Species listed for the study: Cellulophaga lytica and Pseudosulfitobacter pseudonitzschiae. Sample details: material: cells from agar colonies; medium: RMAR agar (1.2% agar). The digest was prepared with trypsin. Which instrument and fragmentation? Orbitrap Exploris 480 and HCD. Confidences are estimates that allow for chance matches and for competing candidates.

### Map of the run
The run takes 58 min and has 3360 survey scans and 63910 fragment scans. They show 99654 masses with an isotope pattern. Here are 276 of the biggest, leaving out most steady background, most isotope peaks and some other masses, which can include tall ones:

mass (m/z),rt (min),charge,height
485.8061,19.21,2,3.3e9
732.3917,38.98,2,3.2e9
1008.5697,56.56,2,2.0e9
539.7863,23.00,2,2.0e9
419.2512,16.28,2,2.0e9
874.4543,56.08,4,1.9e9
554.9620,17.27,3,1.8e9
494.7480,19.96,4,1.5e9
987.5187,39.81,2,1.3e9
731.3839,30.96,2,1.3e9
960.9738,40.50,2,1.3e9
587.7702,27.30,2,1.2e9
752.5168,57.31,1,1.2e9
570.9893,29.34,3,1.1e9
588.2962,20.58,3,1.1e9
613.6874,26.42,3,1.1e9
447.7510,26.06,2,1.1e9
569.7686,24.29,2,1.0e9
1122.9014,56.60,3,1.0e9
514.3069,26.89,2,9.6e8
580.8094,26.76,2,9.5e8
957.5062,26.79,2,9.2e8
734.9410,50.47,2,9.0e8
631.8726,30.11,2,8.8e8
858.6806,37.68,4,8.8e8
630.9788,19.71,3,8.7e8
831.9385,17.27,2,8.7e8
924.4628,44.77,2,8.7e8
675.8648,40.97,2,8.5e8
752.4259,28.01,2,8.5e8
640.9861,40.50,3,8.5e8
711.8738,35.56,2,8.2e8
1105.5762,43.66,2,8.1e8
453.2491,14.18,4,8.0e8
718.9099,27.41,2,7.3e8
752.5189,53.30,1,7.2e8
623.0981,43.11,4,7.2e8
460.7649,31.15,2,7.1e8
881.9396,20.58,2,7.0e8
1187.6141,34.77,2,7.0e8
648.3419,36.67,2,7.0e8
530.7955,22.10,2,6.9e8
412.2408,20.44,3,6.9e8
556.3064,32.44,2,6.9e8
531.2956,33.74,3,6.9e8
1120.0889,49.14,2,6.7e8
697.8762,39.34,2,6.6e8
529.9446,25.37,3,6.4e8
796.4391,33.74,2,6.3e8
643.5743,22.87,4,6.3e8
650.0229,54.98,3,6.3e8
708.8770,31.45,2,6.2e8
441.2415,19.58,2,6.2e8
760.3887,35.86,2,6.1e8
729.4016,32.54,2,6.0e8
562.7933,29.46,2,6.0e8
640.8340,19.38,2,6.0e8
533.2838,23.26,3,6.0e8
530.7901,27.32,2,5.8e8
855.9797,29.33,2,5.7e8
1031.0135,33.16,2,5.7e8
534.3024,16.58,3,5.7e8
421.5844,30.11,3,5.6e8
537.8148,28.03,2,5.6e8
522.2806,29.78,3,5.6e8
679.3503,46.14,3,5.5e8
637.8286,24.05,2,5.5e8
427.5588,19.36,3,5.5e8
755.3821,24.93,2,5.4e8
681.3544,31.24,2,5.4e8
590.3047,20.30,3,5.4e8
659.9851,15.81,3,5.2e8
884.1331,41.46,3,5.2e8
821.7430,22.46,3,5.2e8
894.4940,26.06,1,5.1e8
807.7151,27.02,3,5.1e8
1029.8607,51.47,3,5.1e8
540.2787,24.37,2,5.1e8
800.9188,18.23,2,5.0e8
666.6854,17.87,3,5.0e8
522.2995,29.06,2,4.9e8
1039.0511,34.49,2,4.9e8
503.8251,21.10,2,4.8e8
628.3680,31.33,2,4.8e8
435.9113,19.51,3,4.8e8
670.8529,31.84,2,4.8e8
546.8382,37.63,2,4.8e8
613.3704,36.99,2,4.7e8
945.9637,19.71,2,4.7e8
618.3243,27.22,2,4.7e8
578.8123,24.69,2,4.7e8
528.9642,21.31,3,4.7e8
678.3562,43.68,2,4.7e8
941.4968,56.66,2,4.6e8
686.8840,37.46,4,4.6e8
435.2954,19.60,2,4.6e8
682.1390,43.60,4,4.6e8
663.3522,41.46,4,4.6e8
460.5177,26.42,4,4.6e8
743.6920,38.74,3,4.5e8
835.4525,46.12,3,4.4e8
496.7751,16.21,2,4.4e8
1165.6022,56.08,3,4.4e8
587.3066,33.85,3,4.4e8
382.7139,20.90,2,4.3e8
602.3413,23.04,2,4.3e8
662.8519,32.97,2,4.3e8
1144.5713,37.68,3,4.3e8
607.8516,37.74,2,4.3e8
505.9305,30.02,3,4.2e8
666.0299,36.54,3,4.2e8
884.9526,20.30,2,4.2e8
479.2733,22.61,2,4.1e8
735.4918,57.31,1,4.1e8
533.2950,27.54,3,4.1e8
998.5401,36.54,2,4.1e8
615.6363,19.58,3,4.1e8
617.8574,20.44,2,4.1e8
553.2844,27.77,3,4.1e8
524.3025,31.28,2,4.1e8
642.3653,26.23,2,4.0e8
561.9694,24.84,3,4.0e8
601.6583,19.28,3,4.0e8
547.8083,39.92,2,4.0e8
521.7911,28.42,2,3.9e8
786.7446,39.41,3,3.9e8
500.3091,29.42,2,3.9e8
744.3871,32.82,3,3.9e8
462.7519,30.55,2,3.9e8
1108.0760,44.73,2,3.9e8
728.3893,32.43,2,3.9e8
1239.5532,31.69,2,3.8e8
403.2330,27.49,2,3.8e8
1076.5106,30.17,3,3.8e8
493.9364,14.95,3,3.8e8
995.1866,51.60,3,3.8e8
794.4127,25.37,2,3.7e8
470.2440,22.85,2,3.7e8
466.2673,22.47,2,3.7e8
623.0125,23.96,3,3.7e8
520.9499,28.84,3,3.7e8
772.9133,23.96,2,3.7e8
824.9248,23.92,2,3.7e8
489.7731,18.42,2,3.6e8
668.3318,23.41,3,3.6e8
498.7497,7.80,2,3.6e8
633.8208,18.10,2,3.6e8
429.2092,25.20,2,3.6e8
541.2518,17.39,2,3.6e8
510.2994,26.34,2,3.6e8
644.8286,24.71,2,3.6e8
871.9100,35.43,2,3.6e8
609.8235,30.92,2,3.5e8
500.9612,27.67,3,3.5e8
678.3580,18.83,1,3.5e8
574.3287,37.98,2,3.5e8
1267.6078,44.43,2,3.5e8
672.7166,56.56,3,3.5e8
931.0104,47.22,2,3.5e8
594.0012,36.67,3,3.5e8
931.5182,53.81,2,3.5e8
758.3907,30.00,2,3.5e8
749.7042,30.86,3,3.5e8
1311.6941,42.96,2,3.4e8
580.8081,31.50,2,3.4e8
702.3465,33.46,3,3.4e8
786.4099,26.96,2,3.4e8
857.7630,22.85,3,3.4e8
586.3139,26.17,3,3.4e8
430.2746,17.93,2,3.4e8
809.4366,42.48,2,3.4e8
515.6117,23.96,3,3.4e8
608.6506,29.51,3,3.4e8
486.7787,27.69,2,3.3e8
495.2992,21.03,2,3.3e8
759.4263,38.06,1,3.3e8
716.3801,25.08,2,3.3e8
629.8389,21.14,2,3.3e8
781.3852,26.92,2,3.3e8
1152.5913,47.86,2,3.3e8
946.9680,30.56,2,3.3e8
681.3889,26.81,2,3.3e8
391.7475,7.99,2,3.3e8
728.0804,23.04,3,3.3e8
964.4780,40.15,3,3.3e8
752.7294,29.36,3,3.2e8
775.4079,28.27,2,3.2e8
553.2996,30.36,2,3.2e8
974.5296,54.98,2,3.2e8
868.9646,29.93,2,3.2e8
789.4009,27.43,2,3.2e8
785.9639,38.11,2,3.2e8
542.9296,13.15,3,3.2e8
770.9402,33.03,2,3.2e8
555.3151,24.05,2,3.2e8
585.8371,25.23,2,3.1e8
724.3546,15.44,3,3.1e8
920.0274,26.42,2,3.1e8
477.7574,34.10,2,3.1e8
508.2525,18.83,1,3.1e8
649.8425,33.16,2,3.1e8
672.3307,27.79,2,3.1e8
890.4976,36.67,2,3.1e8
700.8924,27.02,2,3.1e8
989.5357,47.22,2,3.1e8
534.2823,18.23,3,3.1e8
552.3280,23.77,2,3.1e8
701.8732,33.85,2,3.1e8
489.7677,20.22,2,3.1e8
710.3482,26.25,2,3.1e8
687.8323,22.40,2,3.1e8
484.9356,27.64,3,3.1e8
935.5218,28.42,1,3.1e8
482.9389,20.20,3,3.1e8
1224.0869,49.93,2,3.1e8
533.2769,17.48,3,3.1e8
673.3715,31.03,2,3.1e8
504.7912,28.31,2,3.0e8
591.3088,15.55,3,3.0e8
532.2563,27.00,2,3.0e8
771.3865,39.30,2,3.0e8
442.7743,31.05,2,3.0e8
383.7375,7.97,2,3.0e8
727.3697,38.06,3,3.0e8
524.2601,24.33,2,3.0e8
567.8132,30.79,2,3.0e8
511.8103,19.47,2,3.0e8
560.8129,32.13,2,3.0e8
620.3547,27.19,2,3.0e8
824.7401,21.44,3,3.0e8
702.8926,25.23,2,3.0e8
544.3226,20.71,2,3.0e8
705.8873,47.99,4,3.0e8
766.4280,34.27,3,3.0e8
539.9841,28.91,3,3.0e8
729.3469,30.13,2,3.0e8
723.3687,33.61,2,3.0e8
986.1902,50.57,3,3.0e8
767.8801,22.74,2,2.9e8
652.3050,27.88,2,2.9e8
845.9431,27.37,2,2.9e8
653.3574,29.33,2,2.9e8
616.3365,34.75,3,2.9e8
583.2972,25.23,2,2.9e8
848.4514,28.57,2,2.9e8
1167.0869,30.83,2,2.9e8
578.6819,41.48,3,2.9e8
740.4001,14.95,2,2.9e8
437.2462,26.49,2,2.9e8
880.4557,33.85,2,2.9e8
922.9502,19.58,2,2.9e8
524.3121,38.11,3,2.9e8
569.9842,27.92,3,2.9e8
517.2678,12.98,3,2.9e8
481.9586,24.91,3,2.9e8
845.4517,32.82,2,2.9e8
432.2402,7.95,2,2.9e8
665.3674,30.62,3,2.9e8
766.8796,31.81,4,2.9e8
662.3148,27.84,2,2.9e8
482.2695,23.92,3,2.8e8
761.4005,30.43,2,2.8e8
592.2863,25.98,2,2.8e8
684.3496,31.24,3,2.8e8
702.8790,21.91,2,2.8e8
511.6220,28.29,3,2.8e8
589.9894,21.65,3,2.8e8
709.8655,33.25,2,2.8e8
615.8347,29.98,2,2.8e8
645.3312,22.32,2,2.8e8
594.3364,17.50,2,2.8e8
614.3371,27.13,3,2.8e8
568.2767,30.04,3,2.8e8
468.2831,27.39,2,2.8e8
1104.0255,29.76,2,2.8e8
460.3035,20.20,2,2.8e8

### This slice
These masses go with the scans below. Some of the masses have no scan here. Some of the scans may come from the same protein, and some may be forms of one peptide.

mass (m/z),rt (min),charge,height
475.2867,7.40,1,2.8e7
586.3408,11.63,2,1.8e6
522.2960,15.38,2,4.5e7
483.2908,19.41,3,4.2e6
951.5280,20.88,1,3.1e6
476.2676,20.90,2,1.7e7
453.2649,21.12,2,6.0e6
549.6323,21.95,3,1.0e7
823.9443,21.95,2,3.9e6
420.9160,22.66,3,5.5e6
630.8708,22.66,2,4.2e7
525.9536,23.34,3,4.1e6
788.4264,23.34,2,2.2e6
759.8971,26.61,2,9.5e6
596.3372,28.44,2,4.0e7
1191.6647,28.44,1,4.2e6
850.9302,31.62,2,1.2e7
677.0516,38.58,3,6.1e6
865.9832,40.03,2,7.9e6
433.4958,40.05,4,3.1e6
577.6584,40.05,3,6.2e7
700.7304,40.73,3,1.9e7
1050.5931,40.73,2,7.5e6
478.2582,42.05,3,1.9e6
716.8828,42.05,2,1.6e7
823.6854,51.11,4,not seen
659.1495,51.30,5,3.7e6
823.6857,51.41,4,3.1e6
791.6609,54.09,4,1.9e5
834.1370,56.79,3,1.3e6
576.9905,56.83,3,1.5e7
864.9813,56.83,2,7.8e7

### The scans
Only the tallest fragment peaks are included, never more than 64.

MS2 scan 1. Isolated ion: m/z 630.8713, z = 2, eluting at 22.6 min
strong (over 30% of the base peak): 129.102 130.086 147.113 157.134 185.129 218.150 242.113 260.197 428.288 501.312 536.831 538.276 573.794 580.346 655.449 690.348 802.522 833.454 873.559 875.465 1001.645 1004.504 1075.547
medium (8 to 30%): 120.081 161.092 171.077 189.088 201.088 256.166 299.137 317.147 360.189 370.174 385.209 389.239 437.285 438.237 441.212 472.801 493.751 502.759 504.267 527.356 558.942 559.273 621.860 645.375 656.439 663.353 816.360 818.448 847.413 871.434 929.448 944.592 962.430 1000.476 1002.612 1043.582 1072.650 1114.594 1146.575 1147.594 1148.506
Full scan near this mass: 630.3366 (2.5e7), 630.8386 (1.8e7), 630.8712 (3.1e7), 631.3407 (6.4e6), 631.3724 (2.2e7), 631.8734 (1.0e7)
Candidates:
1. TSAGAAFKVPIAK: very high
Fragment annotation: immonium F = 120.081, y1-H2O+ = 129.102, y1-NH3+ = 130.086, y1+ = 147.113, a2+ = 161.092, b2-H2O+ = 171.077, b2+ = 189.088, y2+ = 218.150, b3-H2O+ = 242.113, b4-H2O+ = 299.137, b4+ = 317.147, b5-H2O+ = 370.174, y4+ = 428.288, y8++ = 437.285, b6-H2O+ = 441.212, y9++ = 472.801, y10++ = 501.312, y5+ = 527.356, y11++ = 536.831, y12++ = 580.346, precursor-H2O++ = 621.860, y6+ = 655.449, y7+ = 802.522, b9+ = 833.454, y8+ = 873.559, y9+ = 944.592, b11+ = 1043.582, y11+ = 1072.650
Looks chimeric with: LAAEGKWDELK (2+, m/z 630.34): b2+ = 185.129, b3+ = 256.166, y2+ = 260.197, b4+ = 385.209, y3+ = 389.239, y4+ = 504.267, y5+ = 690.348, b8+ = 871.434, y7+ = 875.465, b9+ = 1000.476, y8+ = 1004.504, y9+ = 1075.547, y10+ = 1146.575

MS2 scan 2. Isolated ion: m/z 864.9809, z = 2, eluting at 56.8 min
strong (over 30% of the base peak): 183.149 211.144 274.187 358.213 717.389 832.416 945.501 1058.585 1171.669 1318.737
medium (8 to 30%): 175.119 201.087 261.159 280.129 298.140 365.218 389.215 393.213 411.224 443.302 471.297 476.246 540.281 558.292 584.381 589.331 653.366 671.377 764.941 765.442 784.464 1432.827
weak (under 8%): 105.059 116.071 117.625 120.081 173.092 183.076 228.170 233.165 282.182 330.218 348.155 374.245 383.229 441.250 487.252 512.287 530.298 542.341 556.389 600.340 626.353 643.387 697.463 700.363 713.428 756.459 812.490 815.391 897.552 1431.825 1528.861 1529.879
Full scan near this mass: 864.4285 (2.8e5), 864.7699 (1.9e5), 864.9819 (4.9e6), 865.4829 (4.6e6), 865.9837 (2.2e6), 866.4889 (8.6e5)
Candidates:
1. EAPLFLLLDQLSDVR: very high
Fragment annotation: immonium F = 120.081, a2+ = 173.092, y1+ = 175.119, b2-H2O+ = 183.076, int PL-CO = 183.149, b2+ = 201.087, int PL = 211.144, int LF-CO = 233.165, int LF = 261.159, y2+ = 274.187, b3-H2O+ = 280.129, int APL = 282.182, b3+ = 298.140, int PLF = 358.213, int LFL = 374.245, a4+ = 383.229, y3+ = 389.215, b4-H2O+ = 393.213, b4+ = 411.224, int PLFL = 471.297, y4+ = 476.246, a5+ = 530.298, b5-H2O+ = 540.281, b5+ = 558.292, int PLFLL = 584.381, y5+ = 589.331, b6-H2O+ = 653.366, b6+ = 671.377, int PLFLLL = 697.463, y6-NH3+ = 700.363, y6+ = 717.389, y13++ = 764.941, y13++ iso1 = 765.442, b7+ = 784.464, y7-NH3+ = 815.391, y7+ = 832.416, b8+ = 897.552, y8+ = 945.501, y9+ = 1058.585, y10+ = 1171.669, y11+ = 1318.737, y12+ = 1431.825, y12+ iso1 = 1432.827, y13+ = 1528.861

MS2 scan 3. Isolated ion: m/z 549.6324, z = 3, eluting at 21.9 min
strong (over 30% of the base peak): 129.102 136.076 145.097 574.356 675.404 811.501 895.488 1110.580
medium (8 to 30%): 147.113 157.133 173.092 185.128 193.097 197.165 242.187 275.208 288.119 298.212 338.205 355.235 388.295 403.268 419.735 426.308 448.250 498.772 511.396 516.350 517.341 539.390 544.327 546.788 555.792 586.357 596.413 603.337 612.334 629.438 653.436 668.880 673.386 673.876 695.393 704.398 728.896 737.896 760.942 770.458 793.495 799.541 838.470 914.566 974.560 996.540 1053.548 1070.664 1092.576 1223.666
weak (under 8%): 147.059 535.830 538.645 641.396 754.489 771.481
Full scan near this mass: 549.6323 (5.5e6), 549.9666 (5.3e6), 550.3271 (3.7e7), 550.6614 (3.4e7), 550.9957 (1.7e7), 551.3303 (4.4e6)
Candidates:
1. TAEC[+71.0371]TGVDGIIIQKK: high
Fragment annotation: y1-H2O+ = 129.102, a2+ = 145.097, y1+ = 147.113, b2+ = 173.092, y2+ = 275.208, int IIQ = 355.235, y3+ = 403.268, y4+ = 516.350, y10++ = 535.830, y11++ = 586.357, y5+ = 629.438, y12++ = 673.386, y13-H2O++ = 728.896, y13++ = 737.896, y7+ = 799.541, y8+ = 914.566, y10+ = 1070.664
Looks chimeric with: KIALIGGTGYTGEIKK (3+, m/z 550.33): b2+ = 242.187, y3+ = 388.295, b4+ = 426.308, b5+ = 539.390, y5+ = 574.356, b6+ = 596.413, b7+ = 653.436, y6+ = 675.404, b9+ = 811.501, y7+ = 838.470, y8+ = 895.488, y9+ = 996.540, y11+ = 1110.580, y12+ = 1223.666

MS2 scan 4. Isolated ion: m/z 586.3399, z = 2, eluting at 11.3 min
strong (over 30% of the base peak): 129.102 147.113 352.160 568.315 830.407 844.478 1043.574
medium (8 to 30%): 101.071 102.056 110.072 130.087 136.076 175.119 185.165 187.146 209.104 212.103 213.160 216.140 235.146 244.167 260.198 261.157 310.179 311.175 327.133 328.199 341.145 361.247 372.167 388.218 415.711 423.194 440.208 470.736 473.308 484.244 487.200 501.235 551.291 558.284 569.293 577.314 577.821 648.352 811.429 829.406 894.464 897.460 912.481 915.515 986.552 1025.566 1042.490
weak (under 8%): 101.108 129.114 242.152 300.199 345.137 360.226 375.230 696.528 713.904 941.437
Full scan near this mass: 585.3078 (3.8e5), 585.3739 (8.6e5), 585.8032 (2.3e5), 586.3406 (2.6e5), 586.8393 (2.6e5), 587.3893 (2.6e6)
Candidates:
1. KGAAPVTADTIK: very high
Fragment annotation: a1+ = 101.108, y1-H2O+ = 129.102, y1-NH3+ = 130.087, y1+ = 147.113, y2+ = 260.198, b4-NH3+ = 311.175, b4+ = 328.199, y3+ = 361.247, int PVTAD = 484.244, precursor-NH3++ = 577.821, y6+ = 648.352, b9+ = 811.429, y8+ = 844.478, b10-H2O+ = 894.464, b10+ = 912.481, y9+ = 915.515, y10+ = 986.552, b11+ = 1025.566, y11+ = 1043.574

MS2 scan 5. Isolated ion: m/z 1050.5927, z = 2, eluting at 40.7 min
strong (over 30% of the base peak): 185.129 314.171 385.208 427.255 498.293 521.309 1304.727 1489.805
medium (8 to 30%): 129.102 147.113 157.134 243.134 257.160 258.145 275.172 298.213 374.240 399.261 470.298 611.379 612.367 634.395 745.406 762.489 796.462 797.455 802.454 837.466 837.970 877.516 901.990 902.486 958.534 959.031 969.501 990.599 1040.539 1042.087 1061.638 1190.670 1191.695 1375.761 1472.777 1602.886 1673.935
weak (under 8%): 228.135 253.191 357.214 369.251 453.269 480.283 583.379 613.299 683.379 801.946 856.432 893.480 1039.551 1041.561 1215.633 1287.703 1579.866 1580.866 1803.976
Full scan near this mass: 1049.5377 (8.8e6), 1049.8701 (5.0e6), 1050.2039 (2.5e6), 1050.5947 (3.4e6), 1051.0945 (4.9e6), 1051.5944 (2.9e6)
Candidates:
1. AIIEAINANEALDKIFVQK: very high
Fragment annotation: y1-H2O+ = 129.102, y1+ = 147.113, a2+ = 157.134, b2+ = 185.129, int IN = 228.135, int IE = 243.134, y2-H2O+ = 257.160, y2-NH3+ = 258.145, y2+ = 275.172, b3+ = 298.213, int IEA = 314.171, y3-NH3+ = 357.214, y3+ = 374.240, a4+ = 399.261, b4+ = 427.255, a5+ = 470.298, b5-H2O+ = 480.283, b5+ = 498.293, y4+ = 521.309, a6+ = 583.379, b6+ = 611.379, y5+ = 634.395, y13++ = 745.406, y6+ = 762.489, b8+ = 796.462, y14++ = 801.946, y14++ iso1 = 802.454, y15++ = 837.466, y15++ iso1 = 837.970, y7+ = 877.516, b9-NH3+ = 893.480, y16++ = 901.990, y16++ iso1 = 902.486, y17++ = 958.534, y17++ iso1 = 959.031, y8+ = 990.599, b10+ = 1039.551, precursor-NH3++ = 1042.087, y9+ = 1061.638, y10+ = 1190.670, y11-NH3+ = 1287.703, y11+ = 1304.727, y12+ = 1375.761, y13-NH3+ = 1472.777, y13+ = 1489.805, b15+ = 1579.866, b15+ iso1 = 1580.866, y14+ = 1602.886, y15+ = 1673.935

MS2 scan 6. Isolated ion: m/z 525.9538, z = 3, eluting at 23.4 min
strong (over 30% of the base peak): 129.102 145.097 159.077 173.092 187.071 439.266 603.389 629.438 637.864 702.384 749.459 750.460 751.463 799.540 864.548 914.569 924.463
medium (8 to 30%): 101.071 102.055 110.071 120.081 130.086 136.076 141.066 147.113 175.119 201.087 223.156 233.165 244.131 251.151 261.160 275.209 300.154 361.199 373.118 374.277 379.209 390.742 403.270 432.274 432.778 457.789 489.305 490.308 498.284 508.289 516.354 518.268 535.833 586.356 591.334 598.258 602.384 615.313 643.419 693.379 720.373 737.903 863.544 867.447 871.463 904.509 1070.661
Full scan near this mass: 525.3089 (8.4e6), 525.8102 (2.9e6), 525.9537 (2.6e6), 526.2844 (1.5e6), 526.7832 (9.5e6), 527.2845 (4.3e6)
Against scan 3, this peptide measures about 71.04 Da lighter. The peaks in common include scan 3's y3+, y4+, y5+, y7+, y8+, y10+, y10++ and y11++. Shifted by that mass, divided by the ion's charge: scan 3's y12++ to 637.864, y13++ to 702.384.
Candidates:
1. TAECTGVDGIIIQKK: high
Fragment annotation: immonium Q = 101.071, immonium E = 102.055, y1-H2O+ = 129.102, y1-NH3+ = 130.086, a2+ = 145.097, y1+ = 147.113, b2+ = 173.092, y2+ = 275.209, y3+ = 403.270, y8++ = 457.789, y4+ = 516.354, y10++ = 535.833, y11++ = 586.356, y5+ = 629.438, y12++ = 637.864, y13-H2O++ = 693.379, y13++ = 702.384, y14++ = 737.903, y7+ = 799.540, y8+ = 914.569, y10+ = 1070.661

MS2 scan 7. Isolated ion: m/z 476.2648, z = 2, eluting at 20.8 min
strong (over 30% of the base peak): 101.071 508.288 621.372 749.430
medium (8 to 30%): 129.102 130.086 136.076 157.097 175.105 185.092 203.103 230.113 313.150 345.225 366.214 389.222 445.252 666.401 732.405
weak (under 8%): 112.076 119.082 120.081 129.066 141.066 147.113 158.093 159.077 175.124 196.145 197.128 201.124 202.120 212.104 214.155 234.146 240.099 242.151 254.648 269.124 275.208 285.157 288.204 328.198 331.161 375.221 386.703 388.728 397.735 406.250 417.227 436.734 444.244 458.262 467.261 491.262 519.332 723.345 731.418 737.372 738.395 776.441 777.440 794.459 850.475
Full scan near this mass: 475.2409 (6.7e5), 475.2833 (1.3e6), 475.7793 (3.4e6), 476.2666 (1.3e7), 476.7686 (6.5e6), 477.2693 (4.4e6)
Candidates:
1. TTQIYGIR: high
Fragment annotation: immonium Q = 101.071, immonium Y = 136.076, y1-NH3+ = 158.093, a2+ = 175.105, b2-H2O+ = 185.092, int TQ-CO = 202.120, b2+ = 203.103, int TQ-H2O = 212.104, int QI-CO = 214.155, int TQ = 230.113, int QI = 242.151, y4++ = 254.648, y2+ = 288.204, b3-H2O+ = 313.150, y3-NH3+ = 328.198, b3+ = 331.161, y3+ = 345.225, y6++ = 375.221, y7-NH3++ = 417.227, b4+ = 444.244, precursor-H2O++ = 467.261, y4-NH3+ = 491.262, y4+ = 508.288, y5+ = 621.372, y6-NH3+ = 732.405, y6+ = 749.430, y7+ = 850.475
Looks chimeric with: GVQFLMKK (2+, m/z 475.78): y1+ = 147.113, b2+ = 157.097, y2+ = 275.208, b3+ = 285.157, y3+ = 406.250, y4+ = 519.332, y5+ = 666.401, y6+ = 794.459

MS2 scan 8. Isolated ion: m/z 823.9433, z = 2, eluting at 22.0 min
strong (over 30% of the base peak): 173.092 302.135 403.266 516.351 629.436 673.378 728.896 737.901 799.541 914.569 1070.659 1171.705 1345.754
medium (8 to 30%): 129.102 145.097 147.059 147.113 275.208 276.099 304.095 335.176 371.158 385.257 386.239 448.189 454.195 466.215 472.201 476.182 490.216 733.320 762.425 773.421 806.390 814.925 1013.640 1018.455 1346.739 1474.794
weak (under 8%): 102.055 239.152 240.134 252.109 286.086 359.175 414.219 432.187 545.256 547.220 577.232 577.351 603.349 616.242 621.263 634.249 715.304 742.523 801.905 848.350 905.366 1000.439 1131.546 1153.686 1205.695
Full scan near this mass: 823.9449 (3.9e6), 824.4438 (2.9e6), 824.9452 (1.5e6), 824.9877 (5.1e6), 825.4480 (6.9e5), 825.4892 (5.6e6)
The same neutral mass as scan 3, in a different charge state and at about the same time. Shared peaks include that scan's y3+, y4+, y5+, y7+, y8+, y10+, y12++ and y13++.
Candidates:
1. TAEC[+71.0371]TGVDGIIIQKK: high
Fragment annotation: immonium E = 102.055, y1-H2O+ = 129.102, a2+ = 145.097, y1+ = 147.113, b2+ = 173.092, y2+ = 275.208, int C[+71.0371]T = 276.099, int EC[+71.0371]-H2O = 286.086, b3+ = 302.135, int EC[+71.0371] = 304.095, y3-H2O+ = 385.257, y3-NH3+ = 386.239, y3+ = 403.266, a4+ = 448.189, b4+ = 476.182, y4+ = 516.351, b5+ = 577.232, y11-H2O++ = 577.351, b6-H2O+ = 616.242, y5+ = 629.436, b6+ = 634.249, y12++ = 673.378, b7-H2O+ = 715.304, y13-H2O++ = 728.896, b7+ = 733.320, y13++ = 737.901, y6+ = 742.523, y14++ = 773.421, y7+ = 799.541, b8+ = 848.350, b9+ = 905.366, y8+ = 914.569, b10-H2O+ = 1000.439, y9+ = 1013.640, b10+ = 1018.455, y10+ = 1070.659, b11+ = 1131.546, y11-H2O+ = 1153.686, y11+ = 1171.705, y12+ = 1345.754, y13+ = 1474.794

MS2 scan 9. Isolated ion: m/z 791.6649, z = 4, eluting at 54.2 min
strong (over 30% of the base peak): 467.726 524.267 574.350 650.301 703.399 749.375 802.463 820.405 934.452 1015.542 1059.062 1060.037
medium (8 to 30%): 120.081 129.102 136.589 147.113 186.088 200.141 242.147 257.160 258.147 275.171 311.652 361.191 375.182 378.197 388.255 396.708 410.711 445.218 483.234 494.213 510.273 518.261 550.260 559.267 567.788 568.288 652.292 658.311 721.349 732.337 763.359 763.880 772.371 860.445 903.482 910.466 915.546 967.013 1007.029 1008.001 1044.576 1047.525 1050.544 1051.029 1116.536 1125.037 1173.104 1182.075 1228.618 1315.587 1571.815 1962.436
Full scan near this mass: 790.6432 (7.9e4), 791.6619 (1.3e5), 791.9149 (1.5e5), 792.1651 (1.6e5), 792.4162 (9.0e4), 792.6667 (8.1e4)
Candidates:
1. NNHQGVVANISPITFHNFEELVESVIQK: very high
Fragment annotation: immonium F = 120.081, y1-H2O+ = 129.102, y1+ = 147.113, int QG = 186.088, y2-H2O+ = 257.160, y2-NH3+ = 258.147, y2+ = 275.171, b7++ = 375.182, y3+ = 388.255, b8++ = 410.711, b9++ = 467.726, b4+ = 494.213, b10++ = 524.267, b11-NH3++ = 559.267, b11++ = 567.788, b11++ iso1 = 568.288, y5+ = 574.350, b6+ = 650.301, y6+ = 703.399, b7-NH3+ = 732.337, b7+ = 749.375, y7+ = 802.463, b8+ = 820.405, y15++ = 910.466, y8+ = 915.546, b9+ = 934.452, y16++ = 967.013, y17-NH3++ = 1007.029, y17++ = 1015.542, y9+ = 1044.576, b10+ = 1047.525, y18-NH3++ = 1050.544, y18++ = 1059.062, b11-H2O+ = 1116.536, b20++ = 1125.037, y13+ = 1571.815

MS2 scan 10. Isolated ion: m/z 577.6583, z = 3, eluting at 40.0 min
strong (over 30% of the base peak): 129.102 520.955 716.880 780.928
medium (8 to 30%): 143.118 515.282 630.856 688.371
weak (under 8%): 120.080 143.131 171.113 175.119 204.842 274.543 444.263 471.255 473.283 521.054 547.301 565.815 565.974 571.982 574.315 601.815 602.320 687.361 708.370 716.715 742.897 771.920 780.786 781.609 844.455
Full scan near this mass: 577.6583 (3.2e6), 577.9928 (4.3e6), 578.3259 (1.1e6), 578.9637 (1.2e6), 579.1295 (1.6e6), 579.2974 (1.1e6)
Candidates:
1. GLKGDLFRELENLAR: very high
Fragment annotation: immonium F = 120.080, a2+ = 143.118, b2+ = 171.113, y1+ = 175.119, b8++ = 444.263, b5+ = 471.255, y4+ = 473.283, y13+++ = 520.955, precursor-NH3+++ = 571.982, y9++ = 574.315, y5+ = 602.320, y10++ = 630.856, y11++ = 688.371, y12-NH3++ = 708.370, y12++ = 716.880, y13-H2O++ = 771.920, y13++ = 780.928, y7+ = 844.455

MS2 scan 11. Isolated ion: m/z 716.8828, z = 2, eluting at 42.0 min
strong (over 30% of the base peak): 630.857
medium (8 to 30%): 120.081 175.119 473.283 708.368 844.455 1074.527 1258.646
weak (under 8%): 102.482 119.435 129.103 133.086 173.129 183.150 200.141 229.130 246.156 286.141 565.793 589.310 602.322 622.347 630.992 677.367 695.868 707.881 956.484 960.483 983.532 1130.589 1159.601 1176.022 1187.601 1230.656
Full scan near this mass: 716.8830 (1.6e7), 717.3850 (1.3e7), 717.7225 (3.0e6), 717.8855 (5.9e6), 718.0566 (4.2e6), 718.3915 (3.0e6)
Relative to scan 10, this peptide measures about 298.20 Da lighter. The peaks in common include that scan's y1+, y4+, y5+, y7+ and y10++.
Candidates:
1. GDLFRELENLAR: very high
Fragment annotation: immonium F = 120.081, y1+ = 175.119, y2-NH3+ = 229.130, y2+ = 246.156, b3+ = 286.141, y4+ = 473.283, b5+ = 589.310, y5+ = 602.322, y10-NH3++ = 622.347, y10++ = 630.857, precursor-H2O++ = 707.881, precursor-NH3++ = 708.368, y7+ = 844.455, b8+ = 960.483, y8-NH3+ = 983.532, b9+ = 1074.527, y9-NH3+ = 1130.589, b10+ = 1187.601, a11+ = 1230.656, b11+ = 1258.646

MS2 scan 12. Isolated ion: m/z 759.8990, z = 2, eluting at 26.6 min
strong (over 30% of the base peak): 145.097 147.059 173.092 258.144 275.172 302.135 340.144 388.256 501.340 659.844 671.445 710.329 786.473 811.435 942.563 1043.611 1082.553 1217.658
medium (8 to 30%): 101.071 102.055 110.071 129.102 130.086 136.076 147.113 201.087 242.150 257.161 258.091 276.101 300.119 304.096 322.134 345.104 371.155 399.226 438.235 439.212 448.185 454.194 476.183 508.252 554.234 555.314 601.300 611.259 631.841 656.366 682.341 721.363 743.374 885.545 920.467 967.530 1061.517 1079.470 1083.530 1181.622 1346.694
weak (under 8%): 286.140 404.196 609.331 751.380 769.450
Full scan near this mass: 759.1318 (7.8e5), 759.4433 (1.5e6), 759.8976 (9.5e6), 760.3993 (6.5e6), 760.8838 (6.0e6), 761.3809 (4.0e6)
Relative to scan 8, the neutral mass is about 128.09 Da lighter. The peaks in common include scan 8's b2+, b3+, b4+ and y1+. Shifted by that mass: scan 8's y3+ to 275.172 (y2+ here), y4+ to 388.256 (y3+ here), y5+ to 501.340 (y4+ here), y7+ to 671.445 (y6+ here), y8+ to 786.473 (y7+ here).
Candidates:
1. TAEC[+71.0371]TGVDGIIIQK: high
Fragment annotation: immonium Q = 101.071, immonium E = 102.055, y1-H2O+ = 129.102, y1-NH3+ = 130.086, a2+ = 145.097, y1+ = 147.113, b2+ = 173.092, int AE = 201.087, int IQ = 242.150, y2-H2O+ = 257.161, int C[+71.0371]T-H2O = 258.091, y2-NH3+ = 258.144, y2+ = 275.172, int C[+71.0371]T = 276.101, int DGI = 286.140, b3+ = 302.135, int EC[+71.0371] = 304.096, y3+ = 388.256, int DGII = 399.226, a4+ = 448.185, b4+ = 476.183, y4+ = 501.340, y11++ = 609.331, y6+ = 671.445, precursor-NH3++ = 751.380, y7-NH3+ = 769.450, y7+ = 786.473, y8+ = 885.545, y9+ = 942.563, y10+ = 1043.611, y11+ = 1217.658, y12+ = 1346.694
Looks chimeric with: AMHVDGVPLYYQK (2+, m/z 760.88): b3+ = 340.144, y3+ = 438.235, b4+ = 439.212, y4+ = 601.300, b6+ = 611.259, b7+ = 710.329, y6+ = 811.435, b9+ = 920.467, y8+ = 967.530, y9+ = 1082.553, b10+ = 1083.530, y10+ = 1181.622

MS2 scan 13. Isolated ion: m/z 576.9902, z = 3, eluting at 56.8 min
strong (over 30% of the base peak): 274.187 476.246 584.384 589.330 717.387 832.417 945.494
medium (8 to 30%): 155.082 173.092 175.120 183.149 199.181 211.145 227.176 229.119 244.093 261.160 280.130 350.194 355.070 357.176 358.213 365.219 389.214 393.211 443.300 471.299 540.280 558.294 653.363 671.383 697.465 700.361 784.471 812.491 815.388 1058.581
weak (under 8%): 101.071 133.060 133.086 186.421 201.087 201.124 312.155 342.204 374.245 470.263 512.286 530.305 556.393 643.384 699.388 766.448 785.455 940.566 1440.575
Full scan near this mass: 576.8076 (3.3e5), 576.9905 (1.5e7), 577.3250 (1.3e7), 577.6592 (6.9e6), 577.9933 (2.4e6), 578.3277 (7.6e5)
Same neutral mass as scan 2, in a different charge state and at about the same time. The peaks in common include scan 2's y2+, y3+, y4+, y5+, y6+, y7+, y8+ and y9+.
Candidates:
1. EAPLFLLLDQLSDVR: very high
Fragment annotation: immonium Q = 101.071, a2+ = 173.092, y1+ = 175.120, int PL-CO = 183.149, int LL-CO = 199.181, b2+ = 201.087, int LS = 201.124, int PL = 211.145, int LL = 227.176, int LD = 229.119, int DQ = 244.093, int LF = 261.160, y2+ = 274.187, b3-H2O+ = 280.130, int LLD = 342.204, y6-H2O++ = 350.194, int LDQ = 357.176, int PLF = 358.213, int LFL = 374.245, y3+ = 389.214, b4-H2O+ = 393.211, int LLDQ = 470.263, int PLFL = 471.299, y4+ = 476.246, b5-H2O+ = 540.280, b5+ = 558.294, int PLFLL = 584.384, y5+ = 589.330, a6+ = 643.384, b6-H2O+ = 653.363, b6+ = 671.383, int PLFLLL = 697.465, y6-H2O+ = 699.388, y6-NH3+ = 700.361, y6+ = 717.387, b7-H2O+ = 766.448, b7+ = 784.471, y7-NH3+ = 815.388, y7+ = 832.417, y8+ = 945.494, y9+ = 1058.581

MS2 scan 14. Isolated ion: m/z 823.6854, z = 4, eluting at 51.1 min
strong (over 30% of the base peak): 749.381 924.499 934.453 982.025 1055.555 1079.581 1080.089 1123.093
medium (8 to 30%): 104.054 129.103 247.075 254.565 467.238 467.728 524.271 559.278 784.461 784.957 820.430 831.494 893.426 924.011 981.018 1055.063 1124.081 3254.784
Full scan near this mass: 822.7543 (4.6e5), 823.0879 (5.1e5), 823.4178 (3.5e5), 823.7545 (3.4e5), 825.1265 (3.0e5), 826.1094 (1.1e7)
Compared with scan 9, this peptide measures about 128.08 Da heavier. The peaks in common include scan 9's b9+, b9++ and b10++. Moved by the same mass, divided by the ion's charge: that scan's y6+ to 831.494 (y7+ here), y17++ to 1079.581 (y18++ here), y18++ to 1123.093 (y19++ here).
Candidates:
1. NNHQGVVANISPITFHNFEELVESVIQKK: low
Fragment annotation: y1-H2O+ = 129.103, b9++ = 467.728, b10++ = 524.271, b11-NH3++ = 559.278, y7+ = 831.494, b9+ = 934.453, y18++ = 1079.581, y18++ iso1 = 1080.089, y19++ = 1123.093

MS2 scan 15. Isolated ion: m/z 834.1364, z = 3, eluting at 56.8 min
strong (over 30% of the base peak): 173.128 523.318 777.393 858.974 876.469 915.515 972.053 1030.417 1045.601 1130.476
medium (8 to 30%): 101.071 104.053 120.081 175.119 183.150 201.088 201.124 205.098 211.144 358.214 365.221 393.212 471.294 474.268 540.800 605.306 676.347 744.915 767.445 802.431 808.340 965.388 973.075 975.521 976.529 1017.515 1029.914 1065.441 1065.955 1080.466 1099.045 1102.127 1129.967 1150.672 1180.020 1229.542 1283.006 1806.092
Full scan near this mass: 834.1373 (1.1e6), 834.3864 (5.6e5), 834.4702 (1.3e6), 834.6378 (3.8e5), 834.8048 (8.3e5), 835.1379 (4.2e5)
Compared with scan 2, this peptide measures about 771.44 Da heavier. Shared peaks include that scan's b2+ and y1+. Moved by the same mass, divided by the ion's charge: scan 2's y13++ to 1150.672 (y20++ here).
Candidates:
1. EAPLFLLLDQLSDVRNFGAIIR: high
Fragment annotation: immonium Q = 101.071, immonium F = 120.081, int LS-CO = 173.128, y1+ = 175.119, int PL-CO = 183.150, b2+ = 201.088, int LS = 201.124, int FG = 205.098, int PL = 211.144, int PLF = 358.214, b4-H2O+ = 393.212, int PLFL = 471.294, y9++ = 523.318, y13++ = 744.915, y20+++ = 767.445, y14++ = 802.431, y15++ = 858.974, y16++ = 915.515, y17++ = 972.053, y18++ = 1045.601, y19++ = 1102.127, y20++ = 1150.672

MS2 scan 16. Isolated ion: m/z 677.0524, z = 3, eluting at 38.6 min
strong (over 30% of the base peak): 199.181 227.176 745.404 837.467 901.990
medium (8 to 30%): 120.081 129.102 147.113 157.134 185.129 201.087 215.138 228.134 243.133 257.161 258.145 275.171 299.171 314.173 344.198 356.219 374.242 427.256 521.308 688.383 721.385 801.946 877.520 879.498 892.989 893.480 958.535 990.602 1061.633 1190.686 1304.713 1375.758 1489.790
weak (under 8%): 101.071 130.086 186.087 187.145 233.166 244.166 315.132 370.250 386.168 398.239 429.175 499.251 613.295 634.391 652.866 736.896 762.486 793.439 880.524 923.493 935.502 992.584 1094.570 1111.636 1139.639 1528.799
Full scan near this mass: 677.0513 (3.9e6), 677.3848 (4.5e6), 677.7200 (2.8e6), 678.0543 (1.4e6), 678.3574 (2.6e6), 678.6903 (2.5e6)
Compared with scan 5, this peptide measures about 71.04 Da lighter. Shared peaks include that scan's y11+, y12+, y13+, y13++, y14++, y15++, y16++ and y17++. Moved by the same mass: scan 5's b3+ to 227.176 (b2+ here), b4+ to 356.219 (b3+ here), b5+ to 427.256 (b4+ here).
Candidates:
1. IIEAINANEALDKIFVQK: very high
Fragment annotation: immonium Q = 101.071, immonium F = 120.081, y1-H2O+ = 129.102, y1-NH3+ = 130.086, y1+ = 147.113, int AI-CO = 157.134, int AI = 185.129, int NA = 186.087, a2+ = 199.181, int EA = 201.087, int IE-CO = 215.138, b2+ = 227.176, int IN = 228.134, int IE = 243.133, y2-H2O+ = 257.161, y2-NH3+ = 258.145, y2+ = 275.171, int AIN = 299.171, int IEA = 314.173, int ANE = 315.132, b3+ = 356.219, y3+ = 374.242, int ANEA = 386.168, b4+ = 427.256, int NANE = 429.175, y4+ = 521.308, y5+ = 634.391, y11++ = 652.866, y12++ = 688.383, y13-NH3++ = 736.896, y13++ = 745.404, y6+ = 762.486, y14-NH3++ = 793.439, y14++ = 801.946, y15++ = 837.467, y7+ = 877.520, y16-H2O++ = 892.989, y16-NH3++ = 893.480, y16++ = 901.990, y17++ = 958.535, y8+ = 990.602, y9+ = 1061.633, y10+ = 1190.686, y11+ = 1304.713, y12+ = 1375.758, y13+ = 1489.790

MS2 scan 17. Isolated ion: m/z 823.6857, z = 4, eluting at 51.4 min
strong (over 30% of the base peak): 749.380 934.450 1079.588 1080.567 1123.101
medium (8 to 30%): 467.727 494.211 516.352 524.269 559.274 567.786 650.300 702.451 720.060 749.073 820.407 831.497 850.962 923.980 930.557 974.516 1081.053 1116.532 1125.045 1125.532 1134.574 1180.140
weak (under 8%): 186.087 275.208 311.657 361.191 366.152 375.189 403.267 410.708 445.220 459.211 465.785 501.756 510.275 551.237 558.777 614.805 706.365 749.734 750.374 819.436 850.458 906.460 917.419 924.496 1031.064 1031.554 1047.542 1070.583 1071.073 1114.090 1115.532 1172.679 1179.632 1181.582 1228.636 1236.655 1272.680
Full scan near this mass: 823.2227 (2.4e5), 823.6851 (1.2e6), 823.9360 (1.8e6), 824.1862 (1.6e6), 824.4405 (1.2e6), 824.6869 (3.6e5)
Against scan 9, the neutral mass is about 128.08 Da heavier. Recurring here: that scan's b8+, b8++, b9+, b9++, b10+, b10++, b11++ and b20++. Moved by the same mass, divided by the ion's charge: scan 9's y6+ to 831.497 (y7+ here), y7+ to 930.557 (y8+ here), y9+ to 1172.679 (y10+ here), y15++ to 974.516 (y16++ here), y16++ to 1031.064 (y17++ here).
Candidates:
1. NNHQGVVANISPITFHNFEELVESVIQKK: very high
Fragment annotation: int QG = 186.087, y2+ = 275.208, b3+ = 366.152, b7++ = 375.189, y3+ = 403.267, b8++ = 410.708, b9-NH3++ = 459.211, y8++ = 465.785, b9++ = 467.727, b4+ = 494.211, y4+ = 516.352, b10++ = 524.269, b5+ = 551.237, b11-H2O++ = 558.777, b11-NH3++ = 559.274, b11++ = 567.786, b6+ = 650.300, y6+ = 702.451, y18+++ = 720.060, y19+++ = 749.073, b7+ = 749.380, b20+++ = 750.374, precursor-NH3++++ = 819.436, b8+ = 820.407, y7+ = 831.497, y14++ = 850.458, y14++ iso1 = 850.962, a9+ = 906.460, b9-NH3+ = 917.419, y15++ = 923.980, y8+ = 930.557, b9+ = 934.450, y16++ = 974.516, y17++ = 1031.064, b10+ = 1047.542, y18-H2O++ = 1070.583, y18-NH3++ = 1071.073, y18++ = 1079.588, y19-H2O++ = 1114.090, y19++ = 1123.101, b20++ = 1125.045, b11+ = 1134.574, y10+ = 1172.679, y20++ = 1179.632, y20++ iso1 = 1180.140, b21++ = 1181.582, y21++ = 1236.655

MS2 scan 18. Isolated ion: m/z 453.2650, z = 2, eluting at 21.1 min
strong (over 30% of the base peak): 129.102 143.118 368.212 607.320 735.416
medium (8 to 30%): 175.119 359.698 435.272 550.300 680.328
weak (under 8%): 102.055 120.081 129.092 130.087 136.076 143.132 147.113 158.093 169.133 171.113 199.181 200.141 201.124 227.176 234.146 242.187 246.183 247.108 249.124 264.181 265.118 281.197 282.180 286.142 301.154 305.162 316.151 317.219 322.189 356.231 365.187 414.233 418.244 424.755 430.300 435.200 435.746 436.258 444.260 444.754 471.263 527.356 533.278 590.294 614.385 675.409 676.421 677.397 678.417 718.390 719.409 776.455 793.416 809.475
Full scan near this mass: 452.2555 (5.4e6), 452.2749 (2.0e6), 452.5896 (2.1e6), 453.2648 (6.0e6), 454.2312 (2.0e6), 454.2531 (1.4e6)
Against scan 10, the neutral mass is about 825.44 Da lighter. Shared peaks include scan 10's b2+ and y1+. Moved by the same mass, divided by the ion's charge: scan 10's y13++ to 368.212 (y6++ here).
Candidates:
1. GLKGDLFR: very high
Fragment annotation: immonium F = 120.081, a2+ = 143.118, y1-NH3+ = 158.093, b2+ = 171.113, y1+ = 175.119, int LK = 242.187, b3-H2O+ = 281.197, b3-NH3+ = 282.180, int GDL = 286.142, int KGD = 301.154, y2-NH3+ = 305.162, y2+ = 322.189, b4+ = 356.231, y6-NH3++ = 359.698, y6++ = 368.212, int LKGD = 414.233, y3-NH3+ = 418.244, y7++ = 424.755, y3+ = 435.272, precursor-H2O++ = 444.260, precursor-NH3++ = 444.754, y4-NH3+ = 533.278, y4+ = 550.300, y5-NH3+ = 590.294, y5+ = 607.320, y6-NH3+ = 718.390, y6+ = 735.416

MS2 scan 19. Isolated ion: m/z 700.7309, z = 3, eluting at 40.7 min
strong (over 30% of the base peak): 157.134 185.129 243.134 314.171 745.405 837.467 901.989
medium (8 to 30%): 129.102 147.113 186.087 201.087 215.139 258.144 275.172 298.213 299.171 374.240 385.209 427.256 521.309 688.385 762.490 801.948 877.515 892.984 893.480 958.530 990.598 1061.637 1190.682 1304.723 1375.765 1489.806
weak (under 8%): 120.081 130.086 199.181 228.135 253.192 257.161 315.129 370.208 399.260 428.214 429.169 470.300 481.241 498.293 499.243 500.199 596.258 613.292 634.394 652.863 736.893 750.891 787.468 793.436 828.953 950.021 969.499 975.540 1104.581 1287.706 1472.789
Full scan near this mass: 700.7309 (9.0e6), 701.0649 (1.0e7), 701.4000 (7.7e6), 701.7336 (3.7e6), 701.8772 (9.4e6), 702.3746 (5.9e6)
Same neutral mass as scan 5, in a different charge state and at about the same time. Recurring here: scan 5's y11+, y12+, y13+, y13++, y14++, y15++, y16++ and y17++.
Candidates:
1. AIIEAINANEALDKIFVQK: very high
Fragment annotation: immonium F = 120.081, y1-H2O+ = 129.102, y1-NH3+ = 130.086, y1+ = 147.113, a2+ = 157.134, b2+ = 185.129, int NA = 186.087, int EA = 201.087, int IE-CO = 215.139, int IN = 228.135, int IE = 243.134, y2-H2O+ = 257.161, y2-NH3+ = 258.144, y2+ = 275.172, b3+ = 298.213, int AIN = 299.171, int IEA = 314.171, int ANE = 315.129, int AINA = 370.208, y3+ = 374.240, a4+ = 399.260, b4+ = 427.256, int EAIN = 428.214, a5+ = 470.300, b5+ = 498.293, y4+ = 521.309, y5+ = 634.394, y11++ = 652.863, y12++ = 688.385, y13-NH3++ = 736.893, y13++ = 745.405, y6+ = 762.490, y14-NH3++ = 793.436, y14++ = 801.948, y15-NH3++ = 828.953, y15++ = 837.467, y7+ = 877.515, y16-H2O++ = 892.984, b9-NH3+ = 893.480, y16++ = 901.989, y17-NH3++ = 950.021, y17++ = 958.530, y8+ = 990.598, y9+ = 1061.637, y10+ = 1190.682, y11-NH3+ = 1287.706, y11+ = 1304.723, y12+ = 1375.765, y13-NH3+ = 1472.789, y13+ = 1489.806

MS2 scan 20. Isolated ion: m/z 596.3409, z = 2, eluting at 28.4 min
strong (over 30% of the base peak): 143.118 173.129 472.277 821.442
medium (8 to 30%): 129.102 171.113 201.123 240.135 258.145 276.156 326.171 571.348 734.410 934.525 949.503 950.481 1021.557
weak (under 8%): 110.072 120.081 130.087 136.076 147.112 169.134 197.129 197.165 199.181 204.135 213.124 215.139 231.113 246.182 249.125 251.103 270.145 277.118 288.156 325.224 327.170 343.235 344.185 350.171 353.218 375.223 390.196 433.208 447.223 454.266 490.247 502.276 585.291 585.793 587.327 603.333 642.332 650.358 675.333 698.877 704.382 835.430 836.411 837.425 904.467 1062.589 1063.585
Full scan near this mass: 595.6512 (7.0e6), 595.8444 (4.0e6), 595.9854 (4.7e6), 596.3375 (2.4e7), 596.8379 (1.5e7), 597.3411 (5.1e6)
Candidates:
1. GISISYVPVEK: high
Fragment annotation: y1-H2O+ = 129.102, y1-NH3+ = 130.087, immonium Y = 136.076, a2+ = 143.118, y1+ = 147.112, int VP-CO = 169.134, b2+ = 171.113, int IS-CO = 173.129, int VP = 197.129, int IS = 201.123, b3-H2O+ = 240.135, int SY = 251.103, b3+ = 258.145, int SIS-H2O = 270.145, y2+ = 276.156, int SIS = 288.156, int PVE = 326.171, int SYV = 350.171, b4-H2O+ = 353.218, y3+ = 375.223, int SYVP = 447.223, y4-H2O+ = 454.266, y4+ = 472.277, y9-H2O++ = 502.276, y5+ = 571.348, precursor-H2O++ = 587.327, y6+ = 734.410, y7+ = 821.442, y8+ = 934.525, y9+ = 1021.557

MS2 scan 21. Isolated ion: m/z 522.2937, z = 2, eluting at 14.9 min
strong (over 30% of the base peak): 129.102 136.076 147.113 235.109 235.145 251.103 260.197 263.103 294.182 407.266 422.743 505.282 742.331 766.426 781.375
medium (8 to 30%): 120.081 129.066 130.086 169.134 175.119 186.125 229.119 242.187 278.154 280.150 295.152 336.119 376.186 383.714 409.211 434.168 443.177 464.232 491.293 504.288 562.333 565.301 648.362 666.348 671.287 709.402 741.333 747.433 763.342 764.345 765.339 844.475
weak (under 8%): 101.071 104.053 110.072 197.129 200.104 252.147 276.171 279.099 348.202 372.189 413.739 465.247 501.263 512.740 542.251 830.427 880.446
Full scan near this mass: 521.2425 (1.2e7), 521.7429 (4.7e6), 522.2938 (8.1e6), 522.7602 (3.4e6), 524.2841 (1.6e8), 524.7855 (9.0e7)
Compared with scan 4, the neutral mass is about 128.09 Da lighter. Shared peaks include scan 4's y1+, y2+, y6+ and y8+. Moved by the same mass: scan 4's b4+ to 200.104 (b3+ here).
Candidates:
1. GAAPVTADTIK: very high
Fragment annotation: a2+ = 101.071, b2+ = 129.066, y1-H2O+ = 129.102, y1-NH3+ = 130.086, y1+ = 147.113, b3+ = 200.104, y2-H2O+ = 242.187, y2+ = 260.197, y8-H2O++ = 413.739, y8++ = 422.743, y6+ = 648.362, y7+ = 747.433, y8+ = 844.475
Looks chimeric with: DYGFATSRK (2+, m/z 522.76): b2+ = 279.099, b3+ = 336.119, y4+ = 491.293, y5+ = 562.333, y6+ = 709.402, y7+ = 766.426

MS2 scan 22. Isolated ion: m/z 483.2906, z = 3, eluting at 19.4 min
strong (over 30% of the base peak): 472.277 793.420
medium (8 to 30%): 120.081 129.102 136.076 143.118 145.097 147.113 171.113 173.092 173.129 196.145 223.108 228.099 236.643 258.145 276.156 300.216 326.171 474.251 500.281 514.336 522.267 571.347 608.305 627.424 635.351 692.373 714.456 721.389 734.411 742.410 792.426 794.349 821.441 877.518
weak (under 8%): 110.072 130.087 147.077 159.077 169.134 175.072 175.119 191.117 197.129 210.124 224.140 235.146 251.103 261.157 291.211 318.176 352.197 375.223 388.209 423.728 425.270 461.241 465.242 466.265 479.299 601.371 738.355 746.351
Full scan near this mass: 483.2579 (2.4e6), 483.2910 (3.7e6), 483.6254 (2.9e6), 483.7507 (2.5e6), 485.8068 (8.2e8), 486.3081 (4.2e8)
Relative to scan 20, the neutral mass is about 256.18 Da heavier. Recurring here: that scan's y1+, y2+, y3+, y4+, y5+, y6+ and y7+. Moved by the same mass: scan 20's b3+ to 514.336 (b5+ here).
Candidates:
1. KKGISISYVPVEK: very high
Fragment annotation: b2++ = 129.102, y1-NH3+ = 130.087, immonium Y = 136.076, y1+ = 147.113, y4++ = 236.643, y2-H2O+ = 258.145, y2+ = 276.156, int PVE = 326.171, y3+ = 375.223, y4+ = 472.277, b5+ = 514.336, y5+ = 571.347, b6+ = 627.424, b7+ = 714.456, y6+ = 734.411, y7+ = 821.441, b8+ = 877.518
Looks chimeric with: TATGLGFGGGK (2+, m/z 483.26): b2+ = 173.092, y3+ = 261.157, y4+ = 318.176, y6+ = 522.267, y7+ = 635.351, y8+ = 692.373, y9+ = 793.420

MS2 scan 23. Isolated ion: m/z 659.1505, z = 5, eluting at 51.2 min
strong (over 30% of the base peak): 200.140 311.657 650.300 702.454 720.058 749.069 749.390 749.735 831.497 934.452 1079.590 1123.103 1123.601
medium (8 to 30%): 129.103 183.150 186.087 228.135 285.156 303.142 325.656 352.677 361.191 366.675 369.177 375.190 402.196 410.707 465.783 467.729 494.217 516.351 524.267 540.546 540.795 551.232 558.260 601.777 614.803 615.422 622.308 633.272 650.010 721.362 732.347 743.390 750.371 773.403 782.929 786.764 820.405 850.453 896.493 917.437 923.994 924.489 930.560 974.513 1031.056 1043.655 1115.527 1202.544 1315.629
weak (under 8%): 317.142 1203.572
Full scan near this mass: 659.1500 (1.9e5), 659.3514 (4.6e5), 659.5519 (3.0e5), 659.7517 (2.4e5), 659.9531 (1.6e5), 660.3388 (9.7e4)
Same neutral mass as scan 17, at another charge and at about the same time. Recurring here: that scan's y14++, y15++, y16++, y17++, y18++, y18+++, y19++ and y19+++.
Candidates:
1. NNHQGVVANISPITFHNFEELVESVIQKK: very high
Fragment annotation: y1-H2O+ = 129.103, int QG = 186.087, int NI-CO = 200.140, int NI = 228.135, int QGV = 285.156, b6-NH3++ = 317.142, b6++ = 325.656, b7-NH3++ = 366.675, b7++ = 375.190, b8-NH3++ = 402.196, b8++ = 410.707, y8++ = 465.783, b9++ = 467.729, b4+ = 494.217, y4+ = 516.351, b10++ = 524.267, b5+ = 551.232, y5+ = 615.422, a6+ = 622.308, b6-NH3+ = 633.272, y16+++ = 650.010, b6+ = 650.300, y6+ = 702.454, y18+++ = 720.058, b7-NH3+ = 732.347, y19+++ = 749.069, b20+++ = 750.371, y13-NH3++ = 773.403, y20+++ = 786.764, b8+ = 820.405, y7+ = 831.497, y14++ = 850.453, b9-NH3+ = 917.437, y15++ = 923.994, y15++ iso1 = 924.489, y8+ = 930.560, b9+ = 934.452, y16++ = 974.513, y17++ = 1031.056, y9+ = 1043.655, y18++ = 1079.590, y19++ = 1123.103, y19++ iso1 = 1123.601

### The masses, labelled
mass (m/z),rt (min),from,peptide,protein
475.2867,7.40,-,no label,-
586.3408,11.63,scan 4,KGAAPVTADTIK,"RNA methyltransferase, TrmH family, group 3 (F0REY0)"
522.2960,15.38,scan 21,GAAPVTADTIK,"RNA methyltransferase, TrmH family, group 3 (F0REY0)"
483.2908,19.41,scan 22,KKGISISYVPVEK,"RNA methyltransferase, TrmH family, group 3 (F0REY0)"
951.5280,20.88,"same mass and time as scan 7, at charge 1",TTQIYGIR,"RNA methyltransferase, TrmH family, group 3 (F0REY0)"
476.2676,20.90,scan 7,TTQIYGIR,"RNA methyltransferase, TrmH family, group 3 (F0REY0)"
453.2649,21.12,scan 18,GLKGDLFR,"RNA methyltransferase, TrmH family, group 3 (F0REY0)"
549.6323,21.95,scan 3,TAEC[+71.0371]TGVDGIIIQKK,"RNA methyltransferase, TrmH family, group 3 (F0REY0)"
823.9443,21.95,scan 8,TAEC[+71.0371]TGVDGIIIQKK,"RNA methyltransferase, TrmH family, group 3 (F0REY0)"
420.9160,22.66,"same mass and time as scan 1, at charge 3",TSAGAAFKVPIAK,"RNA methyltransferase, TrmH family, group 3 (F0REY0)"
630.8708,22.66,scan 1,TSAGAAFKVPIAK,"RNA methyltransferase, TrmH family, group 3 (F0REY0)"
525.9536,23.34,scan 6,TAECTGVDGIIIQKK,"RNA methyltransferase, TrmH family, group 3 (F0REY0)"
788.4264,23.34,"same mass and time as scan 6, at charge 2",TAECTGVDGIIIQKK,"RNA methyltransferase, TrmH family, group 3 (F0REY0)"
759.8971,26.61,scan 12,TAEC[+71.0371]TGVDGIIIQK,"RNA methyltransferase, TrmH family, group 3 (F0REY0)"
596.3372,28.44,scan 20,GISISYVPVEK,"RNA methyltransferase, TrmH family, group 3 (F0REY0)"
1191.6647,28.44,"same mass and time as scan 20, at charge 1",GISISYVPVEK,"RNA methyltransferase, TrmH family, group 3 (F0REY0)"
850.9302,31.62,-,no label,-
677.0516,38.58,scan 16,IIEAINANEALDKIFVQK,"RNA methyltransferase, TrmH family, group 3 (F0REY0)"
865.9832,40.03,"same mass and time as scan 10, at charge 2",GLKGDLFRELENLAR,"RNA methyltransferase, TrmH family, group 3 (F0REY0)"
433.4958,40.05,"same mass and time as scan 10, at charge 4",GLKGDLFRELENLAR,"RNA methyltransferase, TrmH family, group 3 (F0REY0)"
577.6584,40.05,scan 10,GLKGDLFRELENLAR,"RNA methyltransferase, TrmH family, group 3 (F0REY0)"
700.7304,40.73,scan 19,AIIEAINANEALDKIFVQK,"RNA methyltransferase, TrmH family, group 3 (F0REY0)"
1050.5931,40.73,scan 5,AIIEAINANEALDKIFVQK,"RNA methyltransferase, TrmH family, group 3 (F0REY0)"
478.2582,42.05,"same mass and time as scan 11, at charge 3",GDLFRELENLAR,"RNA methyltransferase, TrmH family, group 3 (F0REY0)"
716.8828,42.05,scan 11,GDLFRELENLAR,"RNA methyltransferase, TrmH family, group 3 (F0REY0)"
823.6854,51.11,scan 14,NNHQGVVANISPITFHNFEELVESVIQKK (uncertain),"RNA methyltransferase, TrmH family, group 3 (F0REY0), if the peptide is right"
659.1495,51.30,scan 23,NNHQGVVANISPITFHNFEELVESVIQKK,"RNA methyltransferase, TrmH family, group 3 (F0REY0)"
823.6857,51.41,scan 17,NNHQGVVANISPITFHNFEELVESVIQKK,"RNA methyltransferase, TrmH family, group 3 (F0REY0)"
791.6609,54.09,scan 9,NNHQGVVANISPITFHNFEELVESVIQK,"RNA methyltransferase, TrmH family, group 3 (F0REY0)"
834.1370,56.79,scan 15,EAPLFLLLDQLSDVRNFGAIIR,"RNA methyltransferase, TrmH family, group 3 (F0REY0)"
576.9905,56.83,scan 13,EAPLFLLLDQLSDVR,"RNA methyltransferase, TrmH family, group 3 (F0REY0)"
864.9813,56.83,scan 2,EAPLFLLLDQLSDVR,"RNA methyltransferase, TrmH family, group 3 (F0REY0)"

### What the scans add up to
- Scans 1, 2, 3, 4, 5, 6, 7, 8, 9, 10, 11, 12, 13, 15, 16, 17, 18, 19, 20, 21, 22 and 23: 17 peptides of RNA methyltransferase, TrmH family, group 3 (Celly_2134, F0REY0). These scans cover residues 4-58 and 65-154 of its 245 residues. Scan 14 may belong here too.